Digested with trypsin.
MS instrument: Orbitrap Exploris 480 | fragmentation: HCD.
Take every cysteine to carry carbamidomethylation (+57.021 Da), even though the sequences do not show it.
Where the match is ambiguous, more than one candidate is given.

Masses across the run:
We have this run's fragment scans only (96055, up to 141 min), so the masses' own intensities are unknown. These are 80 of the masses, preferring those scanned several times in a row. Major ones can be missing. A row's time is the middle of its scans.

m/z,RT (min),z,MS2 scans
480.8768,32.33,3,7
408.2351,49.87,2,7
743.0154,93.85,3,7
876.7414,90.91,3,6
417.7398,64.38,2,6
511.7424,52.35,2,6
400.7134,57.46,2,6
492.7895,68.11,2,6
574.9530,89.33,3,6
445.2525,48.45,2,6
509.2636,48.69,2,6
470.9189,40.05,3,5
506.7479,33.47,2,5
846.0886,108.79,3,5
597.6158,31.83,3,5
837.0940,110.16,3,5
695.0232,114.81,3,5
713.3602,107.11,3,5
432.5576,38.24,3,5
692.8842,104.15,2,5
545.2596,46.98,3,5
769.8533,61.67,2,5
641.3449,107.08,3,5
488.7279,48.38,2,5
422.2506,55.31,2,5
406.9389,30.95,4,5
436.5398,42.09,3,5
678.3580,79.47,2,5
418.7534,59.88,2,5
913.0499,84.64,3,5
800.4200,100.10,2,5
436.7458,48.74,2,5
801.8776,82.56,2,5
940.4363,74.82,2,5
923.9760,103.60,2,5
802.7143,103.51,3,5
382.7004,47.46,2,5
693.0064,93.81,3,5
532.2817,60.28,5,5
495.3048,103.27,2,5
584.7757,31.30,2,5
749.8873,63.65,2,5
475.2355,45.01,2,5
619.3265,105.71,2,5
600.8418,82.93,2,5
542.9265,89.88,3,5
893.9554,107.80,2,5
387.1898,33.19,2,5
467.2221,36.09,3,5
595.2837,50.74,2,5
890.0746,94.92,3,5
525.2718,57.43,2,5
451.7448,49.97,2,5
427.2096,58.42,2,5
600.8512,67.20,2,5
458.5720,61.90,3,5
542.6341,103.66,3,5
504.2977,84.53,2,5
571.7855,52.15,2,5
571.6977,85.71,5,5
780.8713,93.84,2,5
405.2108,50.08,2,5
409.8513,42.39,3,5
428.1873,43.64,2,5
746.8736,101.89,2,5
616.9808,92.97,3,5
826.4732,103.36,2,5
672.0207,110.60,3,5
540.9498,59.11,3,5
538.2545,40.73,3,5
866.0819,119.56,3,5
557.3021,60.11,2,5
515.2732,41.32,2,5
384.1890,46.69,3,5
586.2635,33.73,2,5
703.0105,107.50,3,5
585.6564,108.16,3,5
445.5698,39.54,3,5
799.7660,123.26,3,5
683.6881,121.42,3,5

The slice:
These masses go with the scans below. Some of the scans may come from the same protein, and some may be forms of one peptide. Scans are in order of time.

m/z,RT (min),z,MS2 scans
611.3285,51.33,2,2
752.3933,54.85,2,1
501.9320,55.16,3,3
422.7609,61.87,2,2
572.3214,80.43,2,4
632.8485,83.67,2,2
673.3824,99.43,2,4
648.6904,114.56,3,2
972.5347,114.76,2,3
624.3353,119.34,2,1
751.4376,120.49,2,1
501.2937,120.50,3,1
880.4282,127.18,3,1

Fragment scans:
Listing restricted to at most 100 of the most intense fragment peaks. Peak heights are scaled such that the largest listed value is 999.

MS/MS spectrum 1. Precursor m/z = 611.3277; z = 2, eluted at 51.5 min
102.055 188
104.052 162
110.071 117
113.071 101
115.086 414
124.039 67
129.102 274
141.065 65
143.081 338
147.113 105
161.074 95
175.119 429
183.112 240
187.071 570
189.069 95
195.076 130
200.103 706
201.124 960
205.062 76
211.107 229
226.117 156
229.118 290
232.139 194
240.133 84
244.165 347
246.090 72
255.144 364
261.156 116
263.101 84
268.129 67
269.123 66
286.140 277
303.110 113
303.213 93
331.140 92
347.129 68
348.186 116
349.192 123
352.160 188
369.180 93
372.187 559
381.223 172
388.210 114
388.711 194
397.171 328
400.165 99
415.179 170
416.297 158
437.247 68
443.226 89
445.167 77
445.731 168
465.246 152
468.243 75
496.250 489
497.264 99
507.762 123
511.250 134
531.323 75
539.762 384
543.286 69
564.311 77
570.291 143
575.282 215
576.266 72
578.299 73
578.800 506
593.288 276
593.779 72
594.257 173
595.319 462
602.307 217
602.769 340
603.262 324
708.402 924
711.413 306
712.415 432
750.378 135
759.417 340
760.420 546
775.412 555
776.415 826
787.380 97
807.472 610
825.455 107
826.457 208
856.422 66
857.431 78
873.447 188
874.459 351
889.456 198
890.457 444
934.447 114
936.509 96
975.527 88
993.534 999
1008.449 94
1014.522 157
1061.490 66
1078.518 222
Candidate: EVGEVLVDHPK
Match confidence: 0.99
Alternative assignments: none close
Protein: aldehyde dehydrogenase (NAD(+)) (pcd, Q1MAH0, Rhizobium johnstonii)
Fragment matches:
* 147.113 = y1 +K
* 244.165 = y2 +P
* 381.223 = y3 +H
* 496.250 = y4 +D
* 595.319 = y5 +V
* 708.402 = y6 +L
* 807.472 = y7 +V
* 936.509 = y8 +E
* 993.534 = y9 +G
* 229.118 = b2 +EV
* 286.140 = b3 +G
* 415.179 = b4 +E
* 129.102 = y1-18
* 975.527 = y9-18
* 211.107 = b2-18
* 268.129 = b3-18
* 397.171 = b4-18
* 102.055 = a1
* 201.124 = a2
* 352.160 = VDH internal
* 465.246 = LVDH internal
* 110.071 = imm(H)

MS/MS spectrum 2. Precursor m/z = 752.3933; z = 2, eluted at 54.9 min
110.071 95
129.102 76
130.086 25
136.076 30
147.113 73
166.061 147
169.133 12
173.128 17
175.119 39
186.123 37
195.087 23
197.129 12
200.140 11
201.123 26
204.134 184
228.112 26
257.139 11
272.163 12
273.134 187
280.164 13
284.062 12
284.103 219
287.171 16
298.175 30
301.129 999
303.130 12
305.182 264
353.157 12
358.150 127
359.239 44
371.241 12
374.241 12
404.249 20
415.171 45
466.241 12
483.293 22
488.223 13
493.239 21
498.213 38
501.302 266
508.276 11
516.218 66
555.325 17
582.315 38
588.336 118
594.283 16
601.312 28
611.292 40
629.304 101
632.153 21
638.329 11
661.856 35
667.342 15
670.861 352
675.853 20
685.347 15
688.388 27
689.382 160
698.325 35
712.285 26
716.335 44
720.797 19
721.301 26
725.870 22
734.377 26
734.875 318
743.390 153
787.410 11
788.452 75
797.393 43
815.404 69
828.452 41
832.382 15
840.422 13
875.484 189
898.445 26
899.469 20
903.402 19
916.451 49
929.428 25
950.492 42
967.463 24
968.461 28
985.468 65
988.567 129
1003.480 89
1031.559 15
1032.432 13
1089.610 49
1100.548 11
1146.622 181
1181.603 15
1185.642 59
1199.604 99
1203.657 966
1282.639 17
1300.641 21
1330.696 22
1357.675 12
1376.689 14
Candidate: YHGGTLSVTSPVTGK
Match confidence: 0.99
Alternative assignments: none close
Protein: aldehyde dehydrogenase (NAD(+)) (pcd, Q1MAH0, Rhizobium johnstonii)
Fragment matches:
* 147.113 = y1 +K
* 204.134 = y2 +G
* 305.182 = y3 +T
* 404.249 = y4 +V
* 501.302 = y5 +P
* 588.336 = y6 +S
* 689.382 = y7 +T
* 788.452 = y8 +V
* 875.484 = y9 +S
* 988.567 = y10 +L
* 1089.610 = y11 +T
* 1203.657 = y13 +GG
* 670.861 = y14^2+ +H
* 301.129 = b2 +YH
* 358.150 = b3 +G
* 415.171 = b4 +G
* 516.218 = b5 +T
* 629.304 = b6 +L
* 716.335 = b7 +S
* 815.404 = b8 +V
* 916.451 = b9 +T
* 1003.480 = b10 +S
* 1199.604 = b12 +PV
* 1300.641 = b13 +T
* 1357.675 = b14 +G
* 129.102 = y1-18
* 130.086 = y1-17
* 186.123 = y2-18
* 287.171 = y3-18
* 483.293 = y5-18
* 1185.642 = y13-18
* 661.856 = y14-18^2+
* 498.213 = b5-18
* 611.292 = b6-18
* 698.325 = b7-18
* 797.393 = b8-18
* 898.445 = b9-18
* 985.468 = b10-18
* 493.239 = b10-18^2+
* 1181.603 = b12-18
* 1282.639 = b13-18
* 273.134 = a2
* 488.223 = a5
* 601.312 = a6
* 787.410 = a8
* 743.390 = precursor-18^2+
* 169.133 = PV-28 internal
* 173.128 = LS-28 internal
* 195.087 = HG internal
* 197.129 = PV internal
* 201.123 = LS internal
* 272.163 = GTL internal
* 280.164 = PVT-18 internal
* 298.175 = PVT internal
* 353.157 = HGGT internal
* 110.071 = imm(H)
* 136.076 = imm(Y)

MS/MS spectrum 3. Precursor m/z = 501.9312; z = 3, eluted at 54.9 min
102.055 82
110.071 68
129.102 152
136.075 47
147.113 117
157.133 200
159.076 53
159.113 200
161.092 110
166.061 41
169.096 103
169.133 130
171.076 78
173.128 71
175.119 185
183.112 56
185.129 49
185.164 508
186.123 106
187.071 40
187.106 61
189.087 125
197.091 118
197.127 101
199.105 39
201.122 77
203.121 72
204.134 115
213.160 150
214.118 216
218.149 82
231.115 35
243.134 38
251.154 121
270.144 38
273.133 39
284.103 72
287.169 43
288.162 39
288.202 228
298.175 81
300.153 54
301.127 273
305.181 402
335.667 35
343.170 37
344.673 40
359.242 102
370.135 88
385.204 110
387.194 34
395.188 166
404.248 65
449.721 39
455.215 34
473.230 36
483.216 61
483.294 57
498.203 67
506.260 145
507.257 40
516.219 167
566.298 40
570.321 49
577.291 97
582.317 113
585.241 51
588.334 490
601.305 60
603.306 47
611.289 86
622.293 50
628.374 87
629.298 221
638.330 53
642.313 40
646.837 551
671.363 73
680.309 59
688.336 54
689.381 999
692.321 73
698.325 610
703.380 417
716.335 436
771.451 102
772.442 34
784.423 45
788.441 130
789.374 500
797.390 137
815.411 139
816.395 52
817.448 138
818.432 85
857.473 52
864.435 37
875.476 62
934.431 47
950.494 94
The same neutral mass as scan 2, in a different charge state and at about the same time. Recurring here: that scan's y1, y2, y3, y4, y6, y7, y8 and y9.
Candidate: YHGGTLSVTSPVTGK
Match confidence: 0.99
Alternative assignments: none close
Protein: aldehyde dehydrogenase (NAD(+)) (pcd, Q1MAH0, Rhizobium johnstonii)
Fragment matches:
* 147.113 = y1 +K
* 204.134 = y2 +G
* 305.181 = y3 +T
* 404.248 = y4 +V
* 251.154 = y5^2+ +P
* 588.334 = y6 +S
* 689.381 = y7 +T
* 788.441 = y8 +V
* 875.476 = y9 +S
* 301.127 = b2 +YH
* 516.219 = b5 +GGT
* 629.298 = b6 +L
* 716.335 = b7 +S
* 815.411 = b8 +V
* 129.102 = y1-18
* 186.123 = y2-18
* 187.106 = y2-17
* 287.169 = y3-18
* 483.294 = y5-18
* 570.321 = y6-18
* 671.363 = y7-18
* 857.473 = y9-18
* 498.203 = b5-18
* 611.289 = b6-18
* 698.325 = b7-18
* 797.390 = b8-18
* 449.721 = b9-18^2+
* 273.133 = a2
* 601.305 = a6
* 688.336 = a7
* 159.076 = GT internal
* 161.092 = TS-28 internal
* 169.133 = PV-28 internal
* 171.076 = TS-18 internal
* 173.128 = LS-28 internal
* 183.112 = LS-18 internal
* 189.087 = TS internal
* 197.127 = PV internal
* 201.122 = LS internal
* 298.175 = PVT internal
* 385.204 = VTSP internal
* 110.071 = imm(H)
* 136.075 = imm(Y)

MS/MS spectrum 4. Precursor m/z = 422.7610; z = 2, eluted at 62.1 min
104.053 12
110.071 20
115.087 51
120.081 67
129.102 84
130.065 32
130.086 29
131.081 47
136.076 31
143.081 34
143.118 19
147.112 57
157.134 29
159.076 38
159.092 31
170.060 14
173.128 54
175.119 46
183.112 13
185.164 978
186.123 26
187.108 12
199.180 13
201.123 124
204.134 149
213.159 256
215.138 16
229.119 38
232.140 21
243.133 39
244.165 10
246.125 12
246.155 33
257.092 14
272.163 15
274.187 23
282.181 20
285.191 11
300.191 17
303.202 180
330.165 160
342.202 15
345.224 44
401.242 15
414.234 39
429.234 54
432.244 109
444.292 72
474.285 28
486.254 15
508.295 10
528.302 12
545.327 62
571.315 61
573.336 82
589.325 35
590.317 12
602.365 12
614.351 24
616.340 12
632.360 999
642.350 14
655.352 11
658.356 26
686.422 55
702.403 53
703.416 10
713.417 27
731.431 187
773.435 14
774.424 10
Candidate: LVSIEVGK
Match confidence: 0.99
Alternative assignments: none close
Protein: aldehyde dehydrogenase (NAD(+)) (pcd, Q1MAH0, Rhizobium johnstonii)
Fragment matches:
* 147.112 = y1 +K
* 204.134 = y2 +G
* 303.202 = y3 +V
* 432.244 = y4 +E
* 545.327 = y5 +I
* 632.360 = y6 +S
* 731.431 = y7 +V
* 213.159 = b2 +LV
* 300.191 = b3 +S
* 129.102 = y1-18
* 130.086 = y1-17
* 186.123 = y2-18
* 187.108 = y2-17
* 285.191 = y3-18
* 414.234 = y4-18
* 528.302 = y5-17
* 614.351 = y6-18
* 713.417 = y7-18
* 282.181 = b3-18
* 185.164 = a2
* 173.128 = SI-28 internal
* 183.112 = SI-18 internal
* 201.123 = SI internal
* 215.138 = IE-28 internal
* 229.119 = EV internal
* 243.133 = IE internal
* 330.165 = SIE internal
* 342.202 = IEV internal
* 429.234 = VSIE internal

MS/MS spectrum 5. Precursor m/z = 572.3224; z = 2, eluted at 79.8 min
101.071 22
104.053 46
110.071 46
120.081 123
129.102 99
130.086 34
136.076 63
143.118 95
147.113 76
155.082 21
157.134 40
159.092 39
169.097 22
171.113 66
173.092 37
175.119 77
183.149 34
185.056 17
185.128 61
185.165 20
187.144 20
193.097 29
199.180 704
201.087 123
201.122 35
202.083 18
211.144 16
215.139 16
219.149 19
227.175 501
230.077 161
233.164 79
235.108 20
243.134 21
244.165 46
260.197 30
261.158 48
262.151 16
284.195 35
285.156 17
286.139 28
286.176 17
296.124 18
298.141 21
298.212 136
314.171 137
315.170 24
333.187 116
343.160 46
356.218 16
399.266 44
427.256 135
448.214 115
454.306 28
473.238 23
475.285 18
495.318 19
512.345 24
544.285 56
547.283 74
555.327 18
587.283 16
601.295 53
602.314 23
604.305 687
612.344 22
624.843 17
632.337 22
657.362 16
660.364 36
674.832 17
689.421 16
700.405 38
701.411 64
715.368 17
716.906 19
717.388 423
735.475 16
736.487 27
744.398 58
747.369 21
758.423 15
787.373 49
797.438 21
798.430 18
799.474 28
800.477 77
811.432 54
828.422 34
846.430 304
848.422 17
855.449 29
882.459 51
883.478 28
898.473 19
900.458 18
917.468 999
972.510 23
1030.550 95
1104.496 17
Candidate: LLAELGVDASR
Match confidence: 0.99
Alternative assignments: none close
Protein: aldehyde dehydrogenase (NAD(+)) (pcd, Q1MAH0, Rhizobium johnstonii)
Fragment matches:
* 175.119 = y1 +R
* 262.151 = y2 +S
* 333.187 = y3 +A
* 448.214 = y4 +D
* 547.283 = y5 +V
* 604.305 = y6 +G
* 717.388 = y7 +L
* 846.430 = y8 +E
* 917.468 = y9 +A
* 1030.550 = y10 +L
* 227.175 = b2 +LL
* 298.212 = b3 +A
* 427.256 = b4 +E
* 587.283 = y6-17
* 828.422 = y8-18
* 199.180 = a2
* 143.118 = LG-28 internal
* 157.134 = LA-28 internal
* 171.113 = LG internal
* 173.092 = AE-28 internal
* 185.128 = LA internal
* 201.087 = AE internal
* 215.139 = EL-28 internal
* 243.134 = EL internal
* 286.139 = VDA internal
* 314.171 = LAE internal
Probable second peptide in the scan: DNIVVM[Oxidation]PLPK/2 at m/z 571.32, with y1 147.113, b2 230.077, y2 244.165, b3 343.160, y6 700.405, y7 799.474, b8 898.473

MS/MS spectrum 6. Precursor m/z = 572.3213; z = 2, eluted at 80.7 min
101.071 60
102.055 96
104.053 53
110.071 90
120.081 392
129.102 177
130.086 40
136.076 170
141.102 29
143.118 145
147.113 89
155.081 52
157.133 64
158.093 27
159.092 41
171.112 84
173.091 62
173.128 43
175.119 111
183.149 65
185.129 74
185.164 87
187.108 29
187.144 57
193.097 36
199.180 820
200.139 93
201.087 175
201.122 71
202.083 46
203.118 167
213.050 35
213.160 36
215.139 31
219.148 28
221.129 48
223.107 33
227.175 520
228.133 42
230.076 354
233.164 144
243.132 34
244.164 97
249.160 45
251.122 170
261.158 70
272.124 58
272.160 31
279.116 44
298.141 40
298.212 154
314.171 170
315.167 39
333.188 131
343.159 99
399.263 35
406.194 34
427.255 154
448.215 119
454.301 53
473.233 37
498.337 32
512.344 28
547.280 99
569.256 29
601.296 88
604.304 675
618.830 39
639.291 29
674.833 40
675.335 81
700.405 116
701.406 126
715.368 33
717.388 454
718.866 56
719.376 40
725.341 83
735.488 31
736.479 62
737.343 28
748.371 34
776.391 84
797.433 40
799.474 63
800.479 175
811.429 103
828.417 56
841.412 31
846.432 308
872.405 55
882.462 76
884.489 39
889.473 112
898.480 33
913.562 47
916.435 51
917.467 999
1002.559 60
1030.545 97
Same precursor as scan 5. Shared peaks include that scan's y3, y4, y5, y6, y7, y8, y9 and y10.
Candidate: LLAELGVDASR
Match confidence: 0.99
Alternative assignments: none close
Protein: aldehyde dehydrogenase (NAD(+)) (pcd, Q1MAH0, Rhizobium johnstonii)
Fragment matches:
* 175.119 = y1 +R
* 333.188 = y3 +AS
* 448.215 = y4 +D
* 547.280 = y5 +V
* 604.304 = y6 +G
* 717.388 = y7 +L
* 846.432 = y8 +E
* 917.467 = y9 +A
* 1030.545 = y10 +L
* 227.175 = b2 +LL
* 298.212 = b3 +A
* 427.255 = b4 +E
* 158.093 = y1-17
* 828.417 = y8-18
* 199.180 = a2
* 399.263 = a4
* 143.118 = LG-28 internal
* 157.133 = LA-28 internal
* 171.112 = LG internal
* 173.091 = AE-28 internal
* 185.129 = LA internal
* 201.087 = AE internal
* 215.139 = EL-28 internal
* 243.132 = EL internal
* 272.124 = GVD internal
* 314.171 = LAE internal
* 102.055 = imm(E)
Probable second peptide in the scan: DNIVVM[Oxidation]PLPK/2 at m/z 571.32, with y1 147.113, b2 230.076, y2 244.164, b3 343.159, y4 454.301, y6 700.405, y7 799.474

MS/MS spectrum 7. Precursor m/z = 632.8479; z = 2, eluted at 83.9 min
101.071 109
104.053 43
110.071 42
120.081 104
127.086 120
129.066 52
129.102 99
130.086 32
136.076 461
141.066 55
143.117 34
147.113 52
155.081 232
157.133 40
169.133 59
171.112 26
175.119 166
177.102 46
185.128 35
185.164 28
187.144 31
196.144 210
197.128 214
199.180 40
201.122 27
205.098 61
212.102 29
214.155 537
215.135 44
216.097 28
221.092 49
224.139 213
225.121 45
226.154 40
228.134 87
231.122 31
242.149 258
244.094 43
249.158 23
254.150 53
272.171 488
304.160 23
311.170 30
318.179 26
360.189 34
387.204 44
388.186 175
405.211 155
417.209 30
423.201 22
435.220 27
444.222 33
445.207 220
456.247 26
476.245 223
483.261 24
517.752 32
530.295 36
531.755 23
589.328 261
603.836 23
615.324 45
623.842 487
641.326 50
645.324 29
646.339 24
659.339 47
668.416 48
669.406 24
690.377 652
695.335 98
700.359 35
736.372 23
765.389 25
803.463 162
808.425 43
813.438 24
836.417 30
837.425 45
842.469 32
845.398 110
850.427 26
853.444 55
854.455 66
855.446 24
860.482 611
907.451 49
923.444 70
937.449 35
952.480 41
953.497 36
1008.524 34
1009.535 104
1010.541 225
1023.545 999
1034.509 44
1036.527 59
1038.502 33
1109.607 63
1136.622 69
Candidate: QLYGLTIATER
Match confidence: 0.99
Alternative assignments: none close
Protein: aldehyde dehydrogenase (NAD(+)) (pcd, Q1MAH0, Rhizobium johnstonii)
Fragment matches:
* 175.119 = y1 +R
* 304.160 = y2 +E
* 476.245 = y4 +AT
* 589.328 = y5 +I
* 690.377 = y6 +T
* 803.463 = y7 +L
* 1023.545 = y9 +YG
* 1136.622 = y10 +L
* 242.149 = b2 +QL
* 405.211 = b3 +Y
* 860.482 = b8
* 224.139 = b2-18
* 225.121 = b2-17
* 387.204 = b3-18
* 388.186 = b3-17
* 444.222 = b4-18
* 445.207 = b4-17
* 659.339 = b6-17
* 842.469 = b8-18
* 101.071 = a1
* 214.155 = a2
* 623.842 = precursor-18^2+
* 143.117 = GL-28 internal
* 157.133 = IA-28 internal
* 171.112 = GL internal
* 185.128 = IA internal
* 221.092 = YG internal
* 435.220 = YGLT internal
* 136.076 = imm(Y)

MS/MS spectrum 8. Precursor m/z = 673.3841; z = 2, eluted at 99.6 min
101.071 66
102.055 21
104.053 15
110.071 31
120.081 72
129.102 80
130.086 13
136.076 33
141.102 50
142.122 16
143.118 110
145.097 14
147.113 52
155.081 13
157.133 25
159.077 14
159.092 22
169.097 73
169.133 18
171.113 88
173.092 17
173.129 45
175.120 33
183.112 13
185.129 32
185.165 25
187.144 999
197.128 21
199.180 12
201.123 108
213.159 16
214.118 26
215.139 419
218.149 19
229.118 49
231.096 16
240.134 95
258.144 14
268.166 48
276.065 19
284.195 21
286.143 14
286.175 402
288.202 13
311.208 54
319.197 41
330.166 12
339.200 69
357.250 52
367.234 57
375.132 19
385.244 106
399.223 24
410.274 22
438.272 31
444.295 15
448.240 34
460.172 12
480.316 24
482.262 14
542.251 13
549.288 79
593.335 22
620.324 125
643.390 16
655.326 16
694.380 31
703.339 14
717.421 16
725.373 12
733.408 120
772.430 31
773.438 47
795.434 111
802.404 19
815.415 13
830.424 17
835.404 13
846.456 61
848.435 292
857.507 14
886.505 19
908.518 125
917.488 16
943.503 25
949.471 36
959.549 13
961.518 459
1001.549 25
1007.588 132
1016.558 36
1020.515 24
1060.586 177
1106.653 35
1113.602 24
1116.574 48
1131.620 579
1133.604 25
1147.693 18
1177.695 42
Candidate: TIAVLDLATETAK
Match confidence: 0.99
Alternative assignments: none close
Protein: aldehyde dehydrogenase (NAD(+)) (pcd, Q1MAH0, Rhizobium johnstonii)
Fragment matches:
* 147.113 = y1 +K
* 218.149 = y2 +A
* 319.197 = y3 +T
* 448.240 = y4 +E
* 549.288 = y5 +T
* 620.324 = y6 +A
* 733.408 = y7 +L
* 848.435 = y8 +D
* 961.518 = y9 +L
* 1060.586 = y10 +V
* 1131.620 = y11 +A
* 215.139 = b2 +TI
* 286.175 = b3 +A
* 385.244 = b4 +V
* 129.102 = y1-18
* 130.086 = y1-17
* 201.123 = y2-17
* 830.424 = y8-18
* 943.503 = y9-18
* 197.128 = b2-18
* 268.166 = b3-18
* 367.234 = b4-18
* 480.316 = b5-18
* 187.144 = a2
* 357.250 = a4
* 143.118 = AV-28 internal
* 145.097 = AT-28 internal
* 155.081 = AT-18 internal
* 157.133 = IA-28 internal
* 171.113 = AV internal
* 173.092 = AT internal
* 185.129 = IA internal
* 185.165 = VL-28 internal
* 213.159 = VL internal
* 229.118 = LD internal
* 231.096 = TE internal
* 284.195 = IAV internal
* 399.223 = AVLD internal
* 102.055 = imm(E)

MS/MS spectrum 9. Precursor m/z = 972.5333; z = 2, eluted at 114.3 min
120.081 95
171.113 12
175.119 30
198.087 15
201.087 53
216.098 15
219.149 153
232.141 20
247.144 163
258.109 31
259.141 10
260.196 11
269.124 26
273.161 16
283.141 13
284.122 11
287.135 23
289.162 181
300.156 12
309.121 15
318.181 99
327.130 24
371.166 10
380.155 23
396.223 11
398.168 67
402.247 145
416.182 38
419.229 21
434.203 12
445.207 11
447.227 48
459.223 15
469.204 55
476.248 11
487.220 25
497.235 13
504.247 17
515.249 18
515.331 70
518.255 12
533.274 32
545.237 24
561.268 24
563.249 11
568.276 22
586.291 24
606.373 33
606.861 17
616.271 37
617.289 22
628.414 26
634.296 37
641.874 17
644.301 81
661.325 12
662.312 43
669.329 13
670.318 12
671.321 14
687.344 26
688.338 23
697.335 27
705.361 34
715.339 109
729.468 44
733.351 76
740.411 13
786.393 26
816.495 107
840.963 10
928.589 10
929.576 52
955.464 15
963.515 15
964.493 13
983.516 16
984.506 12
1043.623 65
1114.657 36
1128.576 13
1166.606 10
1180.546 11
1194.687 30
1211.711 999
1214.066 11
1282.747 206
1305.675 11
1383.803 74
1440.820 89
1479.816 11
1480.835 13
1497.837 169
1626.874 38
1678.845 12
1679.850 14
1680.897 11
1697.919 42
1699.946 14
Candidate: FVAEGGTAPANLSTLIIGGR
Match confidence: 0.99
Alternative assignments: none close
Protein: aldehyde dehydrogenase (NAD(+)) (pcd, Q1MAH0, Rhizobium johnstonii)
Fragment matches:
* 175.119 = y1 +R
* 232.141 = y2 +G
* 289.162 = y3 +G
* 402.247 = y4 +I
* 515.331 = y5 +I
* 628.414 = y6 +L
* 729.468 = y7 +T
* 816.495 = y8 +S
* 929.576 = y9 +L
* 1043.623 = y10 +N
* 1114.657 = y11 +A
* 1211.711 = y12 +P
* 1282.747 = y13 +A
* 641.874 = y13^2+
* 1383.803 = y14 +T
* 1440.820 = y15 +G
* 1497.837 = y16 +G
* 1626.874 = y17 +E
* 1697.919 = y18 +A
* 247.144 = b2 +FV
* 318.181 = b3 +A
* 447.227 = b4 +E
* 504.247 = b5 +G
* 561.268 = b6 +G
* 662.312 = b7 +T
* 733.351 = b8 +A
* 1128.576 = b12
* 1194.687 = y12-17
* 1479.816 = y16-18
* 740.411 = y16-18^2+
* 1680.897 = y18-17
* 644.301 = b7-18
* 715.339 = b8-18
* 219.149 = a2
* 419.229 = a4
* 476.248 = a5
* 533.274 = a6
* 705.361 = a8
* 171.113 = VA internal
* 198.087 = GGT-18 internal
* 201.087 = AE internal
* 216.098 = GGT internal
* 258.109 = AEG internal
* 283.141 = PAN internal
* 287.135 = GGTA internal
* 300.156 = VAE internal
* 396.223 = PANL internal
* 120.081 = imm(F)

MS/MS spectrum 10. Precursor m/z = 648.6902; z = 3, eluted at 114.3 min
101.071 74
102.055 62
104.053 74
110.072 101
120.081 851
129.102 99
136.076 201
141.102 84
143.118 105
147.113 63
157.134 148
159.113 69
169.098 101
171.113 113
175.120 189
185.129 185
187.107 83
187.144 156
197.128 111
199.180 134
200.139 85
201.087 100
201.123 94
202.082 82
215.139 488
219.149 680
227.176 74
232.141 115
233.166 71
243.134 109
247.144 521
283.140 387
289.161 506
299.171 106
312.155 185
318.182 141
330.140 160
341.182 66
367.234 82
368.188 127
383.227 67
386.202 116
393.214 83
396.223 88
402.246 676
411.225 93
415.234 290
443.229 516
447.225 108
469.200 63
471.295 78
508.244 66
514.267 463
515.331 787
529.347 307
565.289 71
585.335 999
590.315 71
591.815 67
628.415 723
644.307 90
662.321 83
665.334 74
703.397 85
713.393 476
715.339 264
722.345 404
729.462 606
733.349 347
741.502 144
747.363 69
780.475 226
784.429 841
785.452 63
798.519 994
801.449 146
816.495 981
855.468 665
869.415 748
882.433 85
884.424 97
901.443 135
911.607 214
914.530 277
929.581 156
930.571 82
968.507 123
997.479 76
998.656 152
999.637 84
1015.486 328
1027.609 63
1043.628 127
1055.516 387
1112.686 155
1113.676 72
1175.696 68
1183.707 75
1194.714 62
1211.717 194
Same neutral mass as scan 9, at another charge and at about the same time. The peaks in common include that scan's y4, y5, y6, y7, y8, y9, y10 and y12.
Candidate: FVAEGGTAPANLSTLIIGGR
Match confidence: 0.99
Alternative assignments: none close
Protein: aldehyde dehydrogenase (NAD(+)) (pcd, Q1MAH0, Rhizobium johnstonii)
Fragment matches:
* 175.120 = y1 +R
* 232.141 = y2 +G
* 289.161 = y3 +G
* 402.246 = y4 +I
* 515.331 = y5 +I
* 628.415 = y6 +L
* 729.462 = y7 +T
* 816.495 = y8 +S
* 929.581 = y9 +L
* 1043.628 = y10 +N
* 1211.717 = y12 +PA
* 247.144 = b2 +FV
* 318.182 = b3 +A
* 447.225 = b4 +E
* 662.321 = b7 +GGT
* 733.349 = b8 +A
* 901.443 = b10 +PA
* 1015.486 = b11 +N
* 644.307 = b7-18
* 715.339 = b8-18
* 997.479 = b11-18
* 219.149 = a2
* 283.140 = PAN internal
* 341.182 = TAPA internal
* 396.223 = PANL internal
* 102.055 = imm(E)
* 120.081 = imm(F)
Probable second peptide in the scan: IANSLGLVGALIR/2 at m/z 648.90, with b2 185.129, b3 299.171, b4 386.202, y5 529.347, y7 741.502, y8 798.519, y9 911.607, y11 1112.686

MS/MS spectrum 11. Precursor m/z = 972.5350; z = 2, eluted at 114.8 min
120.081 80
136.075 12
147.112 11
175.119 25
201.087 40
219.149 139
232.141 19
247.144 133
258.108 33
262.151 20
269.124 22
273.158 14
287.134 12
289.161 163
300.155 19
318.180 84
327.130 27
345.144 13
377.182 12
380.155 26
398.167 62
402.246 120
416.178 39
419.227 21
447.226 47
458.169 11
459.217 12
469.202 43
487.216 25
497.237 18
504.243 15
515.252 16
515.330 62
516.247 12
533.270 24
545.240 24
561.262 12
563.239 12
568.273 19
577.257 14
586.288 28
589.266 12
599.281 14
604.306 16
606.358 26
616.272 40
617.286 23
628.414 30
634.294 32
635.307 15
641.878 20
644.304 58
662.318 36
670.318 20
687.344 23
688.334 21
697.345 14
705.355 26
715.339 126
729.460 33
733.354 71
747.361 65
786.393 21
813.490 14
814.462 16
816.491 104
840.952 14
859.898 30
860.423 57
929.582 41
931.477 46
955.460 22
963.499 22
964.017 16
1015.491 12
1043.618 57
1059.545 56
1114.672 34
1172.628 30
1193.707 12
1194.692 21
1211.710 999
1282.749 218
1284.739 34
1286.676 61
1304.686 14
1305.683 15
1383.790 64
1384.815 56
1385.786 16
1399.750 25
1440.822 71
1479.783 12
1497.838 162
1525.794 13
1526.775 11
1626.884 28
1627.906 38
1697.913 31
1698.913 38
The same precursor as scan 9 and at about the same time. The peaks in common include scan 9's y12, y13, y13^2+, y14, y15, y16, y17 and y18.
Candidate: FVAEGGTAPANLSTLIIGGR
Match confidence: 0.99
Alternative assignments: none close
Protein: aldehyde dehydrogenase (NAD(+)) (pcd, Q1MAH0, Rhizobium johnstonii)
Fragment matches:
* 175.119 = y1 +R
* 232.141 = y2 +G
* 289.161 = y3 +G
* 402.246 = y4 +I
* 515.330 = y5 +I
* 628.414 = y6 +L
* 729.460 = y7 +T
* 816.491 = y8 +S
* 929.582 = y9 +L
* 1043.618 = y10 +N
* 1114.672 = y11 +A
* 1211.710 = y12 +P
* 606.358 = y12^2+
* 1282.749 = y13 +A
* 641.878 = y13^2+
* 1383.790 = y14 +T
* 1440.822 = y15 +G
* 1497.838 = y16 +G
* 1626.884 = y17 +E
* 1697.913 = y18 +A
* 247.144 = b2 +FV
* 318.180 = b3 +A
* 447.226 = b4 +E
* 504.243 = b5 +G
* 561.262 = b6 +G
* 662.318 = b7 +T
* 733.354 = b8 +A
* 1015.491 = b11 +PAN
* 1193.707 = y12-18
* 1194.692 = y12-17
* 840.952 = y18-17^2+
* 644.304 = b7-18
* 715.339 = b8-18
* 1525.794 = b16-17
* 219.149 = a2
* 419.227 = a4
* 533.270 = a6
* 705.355 = a8
* 964.017 = precursor-17^2+
* 201.087 = AE internal
* 258.108 = AEG internal
* 287.134 = GGTA internal
* 300.155 = VAE internal
* 120.081 = imm(F)
* 1698.913 = y18 iso1
Probable second peptide in the scan: MGATDALNLQAIGLEADSR/2 at m/z 973.48, with y2 262.151, y5 577.257, y7 747.361, y10 1059.545, y11 1172.628, y12 1286.676, y13 1399.750

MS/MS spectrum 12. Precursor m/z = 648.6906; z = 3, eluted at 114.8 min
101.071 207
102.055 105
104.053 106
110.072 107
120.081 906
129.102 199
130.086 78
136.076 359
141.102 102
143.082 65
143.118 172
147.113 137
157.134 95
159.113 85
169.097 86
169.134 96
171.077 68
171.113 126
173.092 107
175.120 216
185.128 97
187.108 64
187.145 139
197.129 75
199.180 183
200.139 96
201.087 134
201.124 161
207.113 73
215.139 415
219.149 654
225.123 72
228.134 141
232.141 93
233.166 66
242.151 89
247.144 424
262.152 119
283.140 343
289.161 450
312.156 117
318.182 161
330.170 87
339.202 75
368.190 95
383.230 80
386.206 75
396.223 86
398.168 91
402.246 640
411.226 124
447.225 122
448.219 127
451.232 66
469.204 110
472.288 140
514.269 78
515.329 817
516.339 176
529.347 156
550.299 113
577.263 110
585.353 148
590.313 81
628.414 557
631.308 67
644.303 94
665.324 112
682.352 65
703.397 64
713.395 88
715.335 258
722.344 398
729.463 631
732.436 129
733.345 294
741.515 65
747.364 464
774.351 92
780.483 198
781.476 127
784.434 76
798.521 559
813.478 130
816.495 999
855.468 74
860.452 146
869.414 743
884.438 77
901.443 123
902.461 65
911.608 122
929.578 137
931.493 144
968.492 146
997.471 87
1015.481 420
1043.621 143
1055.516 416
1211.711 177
Same precursor as scan 10 and at about the same time. Shared peaks include scan 10's y4, y5, y6, y7, y8, y9, y10 and y12.
Candidate: FVAEGGTAPANLSTLIIGGR
Match confidence: 0.99
Alternative assignments: none close
Protein: aldehyde dehydrogenase (NAD(+)) (pcd, Q1MAH0, Rhizobium johnstonii)
Fragment matches:
* 175.120 = y1 +R
* 232.141 = y2 +G
* 289.161 = y3 +G
* 402.246 = y4 +I
* 515.329 = y5 +I
* 628.414 = y6 +L
* 729.463 = y7 +T
* 816.495 = y8 +S
* 929.578 = y9 +L
* 1043.621 = y10 +N
* 1211.711 = y12 +PA
* 247.144 = b2 +FV
* 318.182 = b3 +A
* 447.225 = b4 +E
* 733.345 = b8
* 901.443 = b10 +PA
* 1015.481 = b11 +N
* 644.303 = b7-18
* 715.335 = b8-18
* 997.471 = b11-18
* 219.149 = a2
* 141.102 = AP-28 internal
* 143.118 = VA-28 internal
* 169.097 = AP internal
* 171.113 = VA internal
* 173.092 = TA internal
* 187.145 = TL-28 internal
* 197.129 = TL-18 internal
* 200.139 = NL-28 internal
* 201.087 = AE internal
* 201.124 = LS internal
* 215.139 = TL internal
* 228.134 = NL internal
* 283.140 = PAN internal
* 396.223 = PANL internal
* 102.055 = imm(E)
* 120.081 = imm(F)
Probable second peptide in the scan: IANSLGLVGALIR/2 at m/z 648.90, with b2 185.128, b4 386.206, y5 529.347, y8 798.521, y9 911.608

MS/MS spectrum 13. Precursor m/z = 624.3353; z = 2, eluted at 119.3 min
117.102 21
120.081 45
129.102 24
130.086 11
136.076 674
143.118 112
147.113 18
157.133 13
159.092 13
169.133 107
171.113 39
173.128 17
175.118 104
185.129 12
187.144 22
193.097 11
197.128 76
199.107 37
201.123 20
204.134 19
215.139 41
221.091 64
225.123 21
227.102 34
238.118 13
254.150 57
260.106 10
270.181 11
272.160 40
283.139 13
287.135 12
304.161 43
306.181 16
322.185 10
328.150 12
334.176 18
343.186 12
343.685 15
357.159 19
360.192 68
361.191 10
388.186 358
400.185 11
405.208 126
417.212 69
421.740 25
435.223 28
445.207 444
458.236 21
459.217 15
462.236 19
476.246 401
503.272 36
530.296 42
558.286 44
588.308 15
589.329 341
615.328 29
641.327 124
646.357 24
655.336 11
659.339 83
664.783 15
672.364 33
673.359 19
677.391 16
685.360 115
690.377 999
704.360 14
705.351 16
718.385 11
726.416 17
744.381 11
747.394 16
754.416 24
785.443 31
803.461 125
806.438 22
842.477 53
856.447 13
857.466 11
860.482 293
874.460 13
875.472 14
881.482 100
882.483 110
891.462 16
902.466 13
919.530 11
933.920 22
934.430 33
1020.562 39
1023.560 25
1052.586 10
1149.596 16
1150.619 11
Compared with scan 7, this peptide measures about 17.03 Da lighter. The peaks in common include scan 7's y1, y2, y4, y5, y6 and y7. Shifted by that mass: scan 7's b2 to 225.123, b3 to 388.186.
Candidate: [Gln->pyro-Glu]-QLYGLTIATER
Match confidence: 0.99
Alternative assignments: none close
Protein: aldehyde dehydrogenase (NAD(+)) (pcd, Q1MAH0, Rhizobium johnstonii)
Fragment matches:
* 175.118 = y1 +R
* 304.161 = y2 +E
* 405.208 = y3 +T
* 476.246 = y4 +A
* 589.329 = y5 +I
* 690.377 = y6 +T
* 803.461 = y7 +L
* 860.482 = y8 +G
* 225.123 = b2 +[Gln->pyro-Glu]-QL
* 388.186 = b3 +Y
* 445.207 = b4 +G
* 558.286 = b5 +L
* 659.339 = b6 +T
* 287.135 = y2-17
* 458.236 = y4-18
* 459.217 = y4-17
* 672.364 = y6-18
* 785.443 = y7-18
* 842.477 = y8-18
* 421.740 = y8-18^2+
* 503.272 = y9-18^2+
* 641.327 = b6-18
* 754.416 = b7-18
* 197.128 = a2
* 360.192 = a3
* 417.212 = a4
* 530.296 = a5
* 615.328 = precursor-18^2+
* 143.118 = GL-28 internal
* 171.113 = GL internal
* 187.144 = LT-28 internal
* 193.097 = YG-28 internal
* 215.139 = LT internal
* 221.091 = YG internal
* 254.150 = GLT-18 internal
* 272.160 = GLT internal
* 334.176 = LYG internal
* 435.223 = YGLT internal
* 136.076 = imm(Y)
Probable second peptide in the scan: IAGTVDFIGIPVPNAVER/3 at m/z 623.35, with b2 185.129, y5 588.308, y6 685.360, b7 704.360, b9 874.460, y8 881.482

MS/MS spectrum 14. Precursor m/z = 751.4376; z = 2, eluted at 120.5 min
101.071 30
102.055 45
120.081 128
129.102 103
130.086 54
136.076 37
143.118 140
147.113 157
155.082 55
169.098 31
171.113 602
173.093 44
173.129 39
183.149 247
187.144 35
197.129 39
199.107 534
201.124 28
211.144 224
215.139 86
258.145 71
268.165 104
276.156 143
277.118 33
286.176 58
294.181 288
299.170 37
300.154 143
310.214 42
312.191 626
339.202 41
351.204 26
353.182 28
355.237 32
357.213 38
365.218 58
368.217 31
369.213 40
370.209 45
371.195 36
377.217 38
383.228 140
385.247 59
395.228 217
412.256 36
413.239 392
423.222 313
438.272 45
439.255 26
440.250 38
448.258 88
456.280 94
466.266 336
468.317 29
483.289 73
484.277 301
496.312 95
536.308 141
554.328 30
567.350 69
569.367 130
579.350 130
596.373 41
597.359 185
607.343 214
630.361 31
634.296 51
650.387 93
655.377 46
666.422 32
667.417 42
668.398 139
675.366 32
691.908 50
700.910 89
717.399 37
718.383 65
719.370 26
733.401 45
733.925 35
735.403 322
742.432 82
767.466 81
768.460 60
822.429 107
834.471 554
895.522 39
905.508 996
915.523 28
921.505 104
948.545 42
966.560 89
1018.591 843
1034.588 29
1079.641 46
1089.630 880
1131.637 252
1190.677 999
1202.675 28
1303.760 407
Candidate: TPLTALAVQALFEK
Match confidence: 0.99
Alternative assignments: none close
Protein: aldehyde dehydrogenase (NAD(+)) (pcd, Q1MAH0, Rhizobium johnstonii)
Fragment matches:
* 147.113 = y1 +K
* 276.156 = y2 +E
* 423.222 = y3 +F
* 536.308 = y4 +L
* 607.343 = y5 +A
* 735.403 = y6 +Q
* 834.471 = y7 +V
* 905.508 = y8 +A
* 1018.591 = y9 +L
* 1089.630 = y10 +A
* 1190.677 = y11 +T
* 1303.760 = y12 +L
* 700.910 = y13^2+ +P
* 199.107 = b2 +TP
* 312.191 = b3 +L
* 413.239 = b4 +T
* 484.277 = b5 +A
* 597.359 = b6 +L
* 668.398 = b7 +A
* 767.466 = b8 +V
* 895.522 = b9 +Q
* 966.560 = b10 +A
* 1079.641 = b11 +L
* 129.102 = y1-18
* 130.086 = y1-17
* 258.145 = y2-18
* 717.399 = y6-18
* 718.383 = y6-17
* 691.908 = y13-18^2+
* 294.181 = b3-18
* 395.228 = b4-18
* 466.266 = b5-18
* 579.350 = b6-18
* 650.387 = b7-18
* 948.545 = b10-18
* 171.113 = a2
* 385.247 = a4
* 456.280 = a5
* 569.367 = a6
* 742.432 = precursor-18^2+
* 155.082 = TA-18 internal
* 173.093 = TA internal
* 183.149 = PL-28 internal
* 187.144 = LT-28 internal
* 197.129 = LT-18 internal
* 211.144 = PL internal
* 215.139 = LT internal
* 268.165 = LTA-18 internal
* 277.118 = FE internal
* 286.176 = LTA internal
* 299.170 = AVQ internal
* 357.213 = TALA internal
* 370.209 = AVQA internal
* 383.228 = PLTA internal
* 412.256 = LAVQ internal
* 496.312 = PLTAL internal
* 567.350 = PLTALA internal
* 101.071 = imm(Q)
* 102.055 = imm(E)
* 120.081 = imm(F)
Probable second peptide in the scan: GLEAPIVFLVDGGSK/2 at m/z 751.42, with b3 300.154, b4 371.195, y7 675.366, y8 822.429, y9 921.505, y10 1034.588, y11 1131.637, y12 1202.675

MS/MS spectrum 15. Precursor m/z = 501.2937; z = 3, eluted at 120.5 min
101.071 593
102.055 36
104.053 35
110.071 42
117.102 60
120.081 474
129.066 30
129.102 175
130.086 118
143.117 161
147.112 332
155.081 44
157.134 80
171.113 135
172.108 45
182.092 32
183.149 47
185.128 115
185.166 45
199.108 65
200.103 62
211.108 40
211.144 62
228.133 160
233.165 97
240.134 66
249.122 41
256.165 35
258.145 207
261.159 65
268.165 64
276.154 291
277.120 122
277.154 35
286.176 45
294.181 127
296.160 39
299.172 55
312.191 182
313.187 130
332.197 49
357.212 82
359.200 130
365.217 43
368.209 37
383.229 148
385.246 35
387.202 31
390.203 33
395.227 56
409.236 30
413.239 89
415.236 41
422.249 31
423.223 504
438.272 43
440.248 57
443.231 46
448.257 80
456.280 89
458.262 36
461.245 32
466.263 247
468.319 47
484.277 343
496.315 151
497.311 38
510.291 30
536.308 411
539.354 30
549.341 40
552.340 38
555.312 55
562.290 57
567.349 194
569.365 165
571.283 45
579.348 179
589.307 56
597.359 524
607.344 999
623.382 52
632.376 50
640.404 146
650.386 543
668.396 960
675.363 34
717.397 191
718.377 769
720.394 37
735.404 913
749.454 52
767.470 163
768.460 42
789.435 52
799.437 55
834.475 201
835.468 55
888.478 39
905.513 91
The same neutral mass as scan 14, at another charge and at about the same time. The peaks in common include scan 14's y1, y2, y3, y4, y5, y6, y7 and y8.
Candidate: TPLTALAVQALFEK
Match confidence: 0.99
Alternative assignments: none close
Protein: aldehyde dehydrogenase (NAD(+)) (pcd, Q1MAH0, Rhizobium johnstonii)
Fragment matches:
* 147.112 = y1 +K
* 276.154 = y2 +E
* 423.223 = y3 +F
* 536.308 = y4 +L
* 607.344 = y5 +A
* 735.404 = y6 +Q
* 368.209 = y6^2+
* 834.475 = y7 +V
* 905.513 = y8 +A
* 199.108 = b2 +TP
* 312.191 = b3 +L
* 413.239 = b4 +T
* 484.277 = b5 +A
* 597.359 = b6 +L
* 668.396 = b7 +A
* 767.470 = b8 +V
* 129.102 = y1-18
* 130.086 = y1-17
* 258.145 = y2-18
* 717.397 = y6-18
* 718.377 = y6-17
* 359.200 = y6-18^2+
* 888.478 = y8-17
* 294.181 = b3-18
* 395.227 = b4-18
* 466.263 = b5-18
* 579.348 = b6-18
* 650.386 = b7-18
* 749.454 = b8-18
* 171.113 = a2
* 385.246 = a4
* 456.280 = a5
* 569.365 = a6
* 640.404 = a7
* 157.134 = AL-28 internal
* 172.108 = QA-28 internal
* 183.149 = PL-28 internal
* 185.128 = AL internal
* 200.103 = QA internal
* 211.144 = PL internal
* 228.133 = VQ internal
* 233.165 = LF-28 internal
* 249.122 = FE-28 internal
* 256.165 = ALA internal
* 261.159 = LF internal
* 268.165 = LTA-18 internal
* 277.120 = FE internal
* 286.176 = LTA internal
* 299.172 = AVQ internal
* 313.187 = QAL internal
* 332.197 = ALF internal
* 357.212 = TALA internal
* 383.229 = PLTA internal
* 390.203 = LFE internal
* 496.315 = PLTAL internal
* 567.349 = PLTALA internal
* 101.071 = imm(Q)
* 102.055 = imm(E)
* 120.081 = imm(F)

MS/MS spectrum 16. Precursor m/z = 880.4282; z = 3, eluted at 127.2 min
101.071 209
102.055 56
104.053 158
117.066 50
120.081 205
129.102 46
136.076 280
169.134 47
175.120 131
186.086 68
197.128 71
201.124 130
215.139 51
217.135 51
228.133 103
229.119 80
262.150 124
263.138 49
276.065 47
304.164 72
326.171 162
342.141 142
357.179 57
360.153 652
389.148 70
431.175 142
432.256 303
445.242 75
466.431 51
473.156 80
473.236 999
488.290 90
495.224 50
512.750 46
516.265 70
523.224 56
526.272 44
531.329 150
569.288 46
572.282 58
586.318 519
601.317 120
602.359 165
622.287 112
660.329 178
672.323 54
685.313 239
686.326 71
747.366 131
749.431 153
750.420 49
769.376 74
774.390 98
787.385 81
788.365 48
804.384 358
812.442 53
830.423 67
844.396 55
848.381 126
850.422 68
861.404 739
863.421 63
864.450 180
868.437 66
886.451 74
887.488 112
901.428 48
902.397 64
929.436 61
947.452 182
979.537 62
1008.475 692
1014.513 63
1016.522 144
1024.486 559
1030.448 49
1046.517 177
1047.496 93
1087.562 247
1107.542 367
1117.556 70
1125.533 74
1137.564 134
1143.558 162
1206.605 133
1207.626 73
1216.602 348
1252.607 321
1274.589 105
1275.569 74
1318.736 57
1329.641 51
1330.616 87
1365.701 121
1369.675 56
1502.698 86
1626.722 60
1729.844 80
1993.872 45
Candidate: ITSEGLGEVQEMIDICDFAVGLSR
Match confidence: 0.99
Alternative assignments: none close
Protein: aldehyde dehydrogenase (NAD(+)) (pcd, Q1MAH0, Rhizobium johnstonii)
Fragment matches:
* 175.120 = y1 +R
* 262.150 = y2 +S
* 432.256 = y4 +GL
* 531.329 = y5 +V
* 602.359 = y6 +A
* 749.431 = y7 +F
* 864.450 = y8 +D
* 1024.486 = y9 +C
* 512.750 = y9^2+
* 1137.564 = y10 +I
* 569.288 = y10^2+
* 1252.607 = y11 +D
* 1365.701 = y12 +I
* 215.139 = b2 +IT
* 601.317 = b6
* 787.385 = b8 +GE
* 886.451 = b9 +V
* 1014.513 = b10 +Q
* 1143.558 = b11 +E
* 1274.589 = b12 +M
* 1502.698 = b14 +ID
* 804.384 = y14-18^2+
* 197.128 = b2-18
* 769.376 = b8-18
* 868.437 = b9-18
* 1125.533 = b11-18
* 1369.675 = b13-18
* 228.133 = GLG internal
* 357.179 = EVQ internal
* 389.148 = QEM internal
* 101.071 = imm(Q)
* 102.055 = imm(E)
* 104.053 = imm(M)
* 120.081 = imm(F)
Probable second peptide in the scan: LSDDIEAEIEDLLER/2 at m/z 880.43, with b2 201.124, y2 304.164, b4 431.175, y7 887.488, y8 1016.522, y9 1087.562, y10 1216.602

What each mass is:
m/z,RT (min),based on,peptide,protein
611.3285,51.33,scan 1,EVGEVLVDHPK,pcd
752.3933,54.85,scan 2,YHGGTLSVTSPVTGK,pcd
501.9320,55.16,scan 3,YHGGTLSVTSPVTGK,pcd
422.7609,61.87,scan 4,LVSIEVGK,pcd
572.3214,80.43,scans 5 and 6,LLAELGVDASR,pcd
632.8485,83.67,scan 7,QLYGLTIATER,pcd
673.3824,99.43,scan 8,TIAVLDLATETAK,pcd
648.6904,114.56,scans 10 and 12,FVAEGGTAPANLSTLIIGGR,pcd
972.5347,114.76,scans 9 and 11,FVAEGGTAPANLSTLIIGGR,pcd
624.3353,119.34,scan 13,[Gln->pyro-Glu]-QLYGLTIATER,pcd
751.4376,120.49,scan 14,TPLTALAVQALFEK,pcd
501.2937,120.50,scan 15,TPLTALAVQALFEK,pcd
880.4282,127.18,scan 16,ITSEGLGEVQEMIDICDFAVGLSR,pcd

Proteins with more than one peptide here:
- Scans 1, 2, 3, 4, 5, 6, 7, 8, 9, 10, 11, 12, 13, 14, 15 and 16: 9 peptides of aldehyde dehydrogenase (NAD(+)) (pcd, Q1MAH0, Rhizobium johnstonii). These scans cover residues 2-40, 96-138, 188-201 and 206-236 of its 512 residues.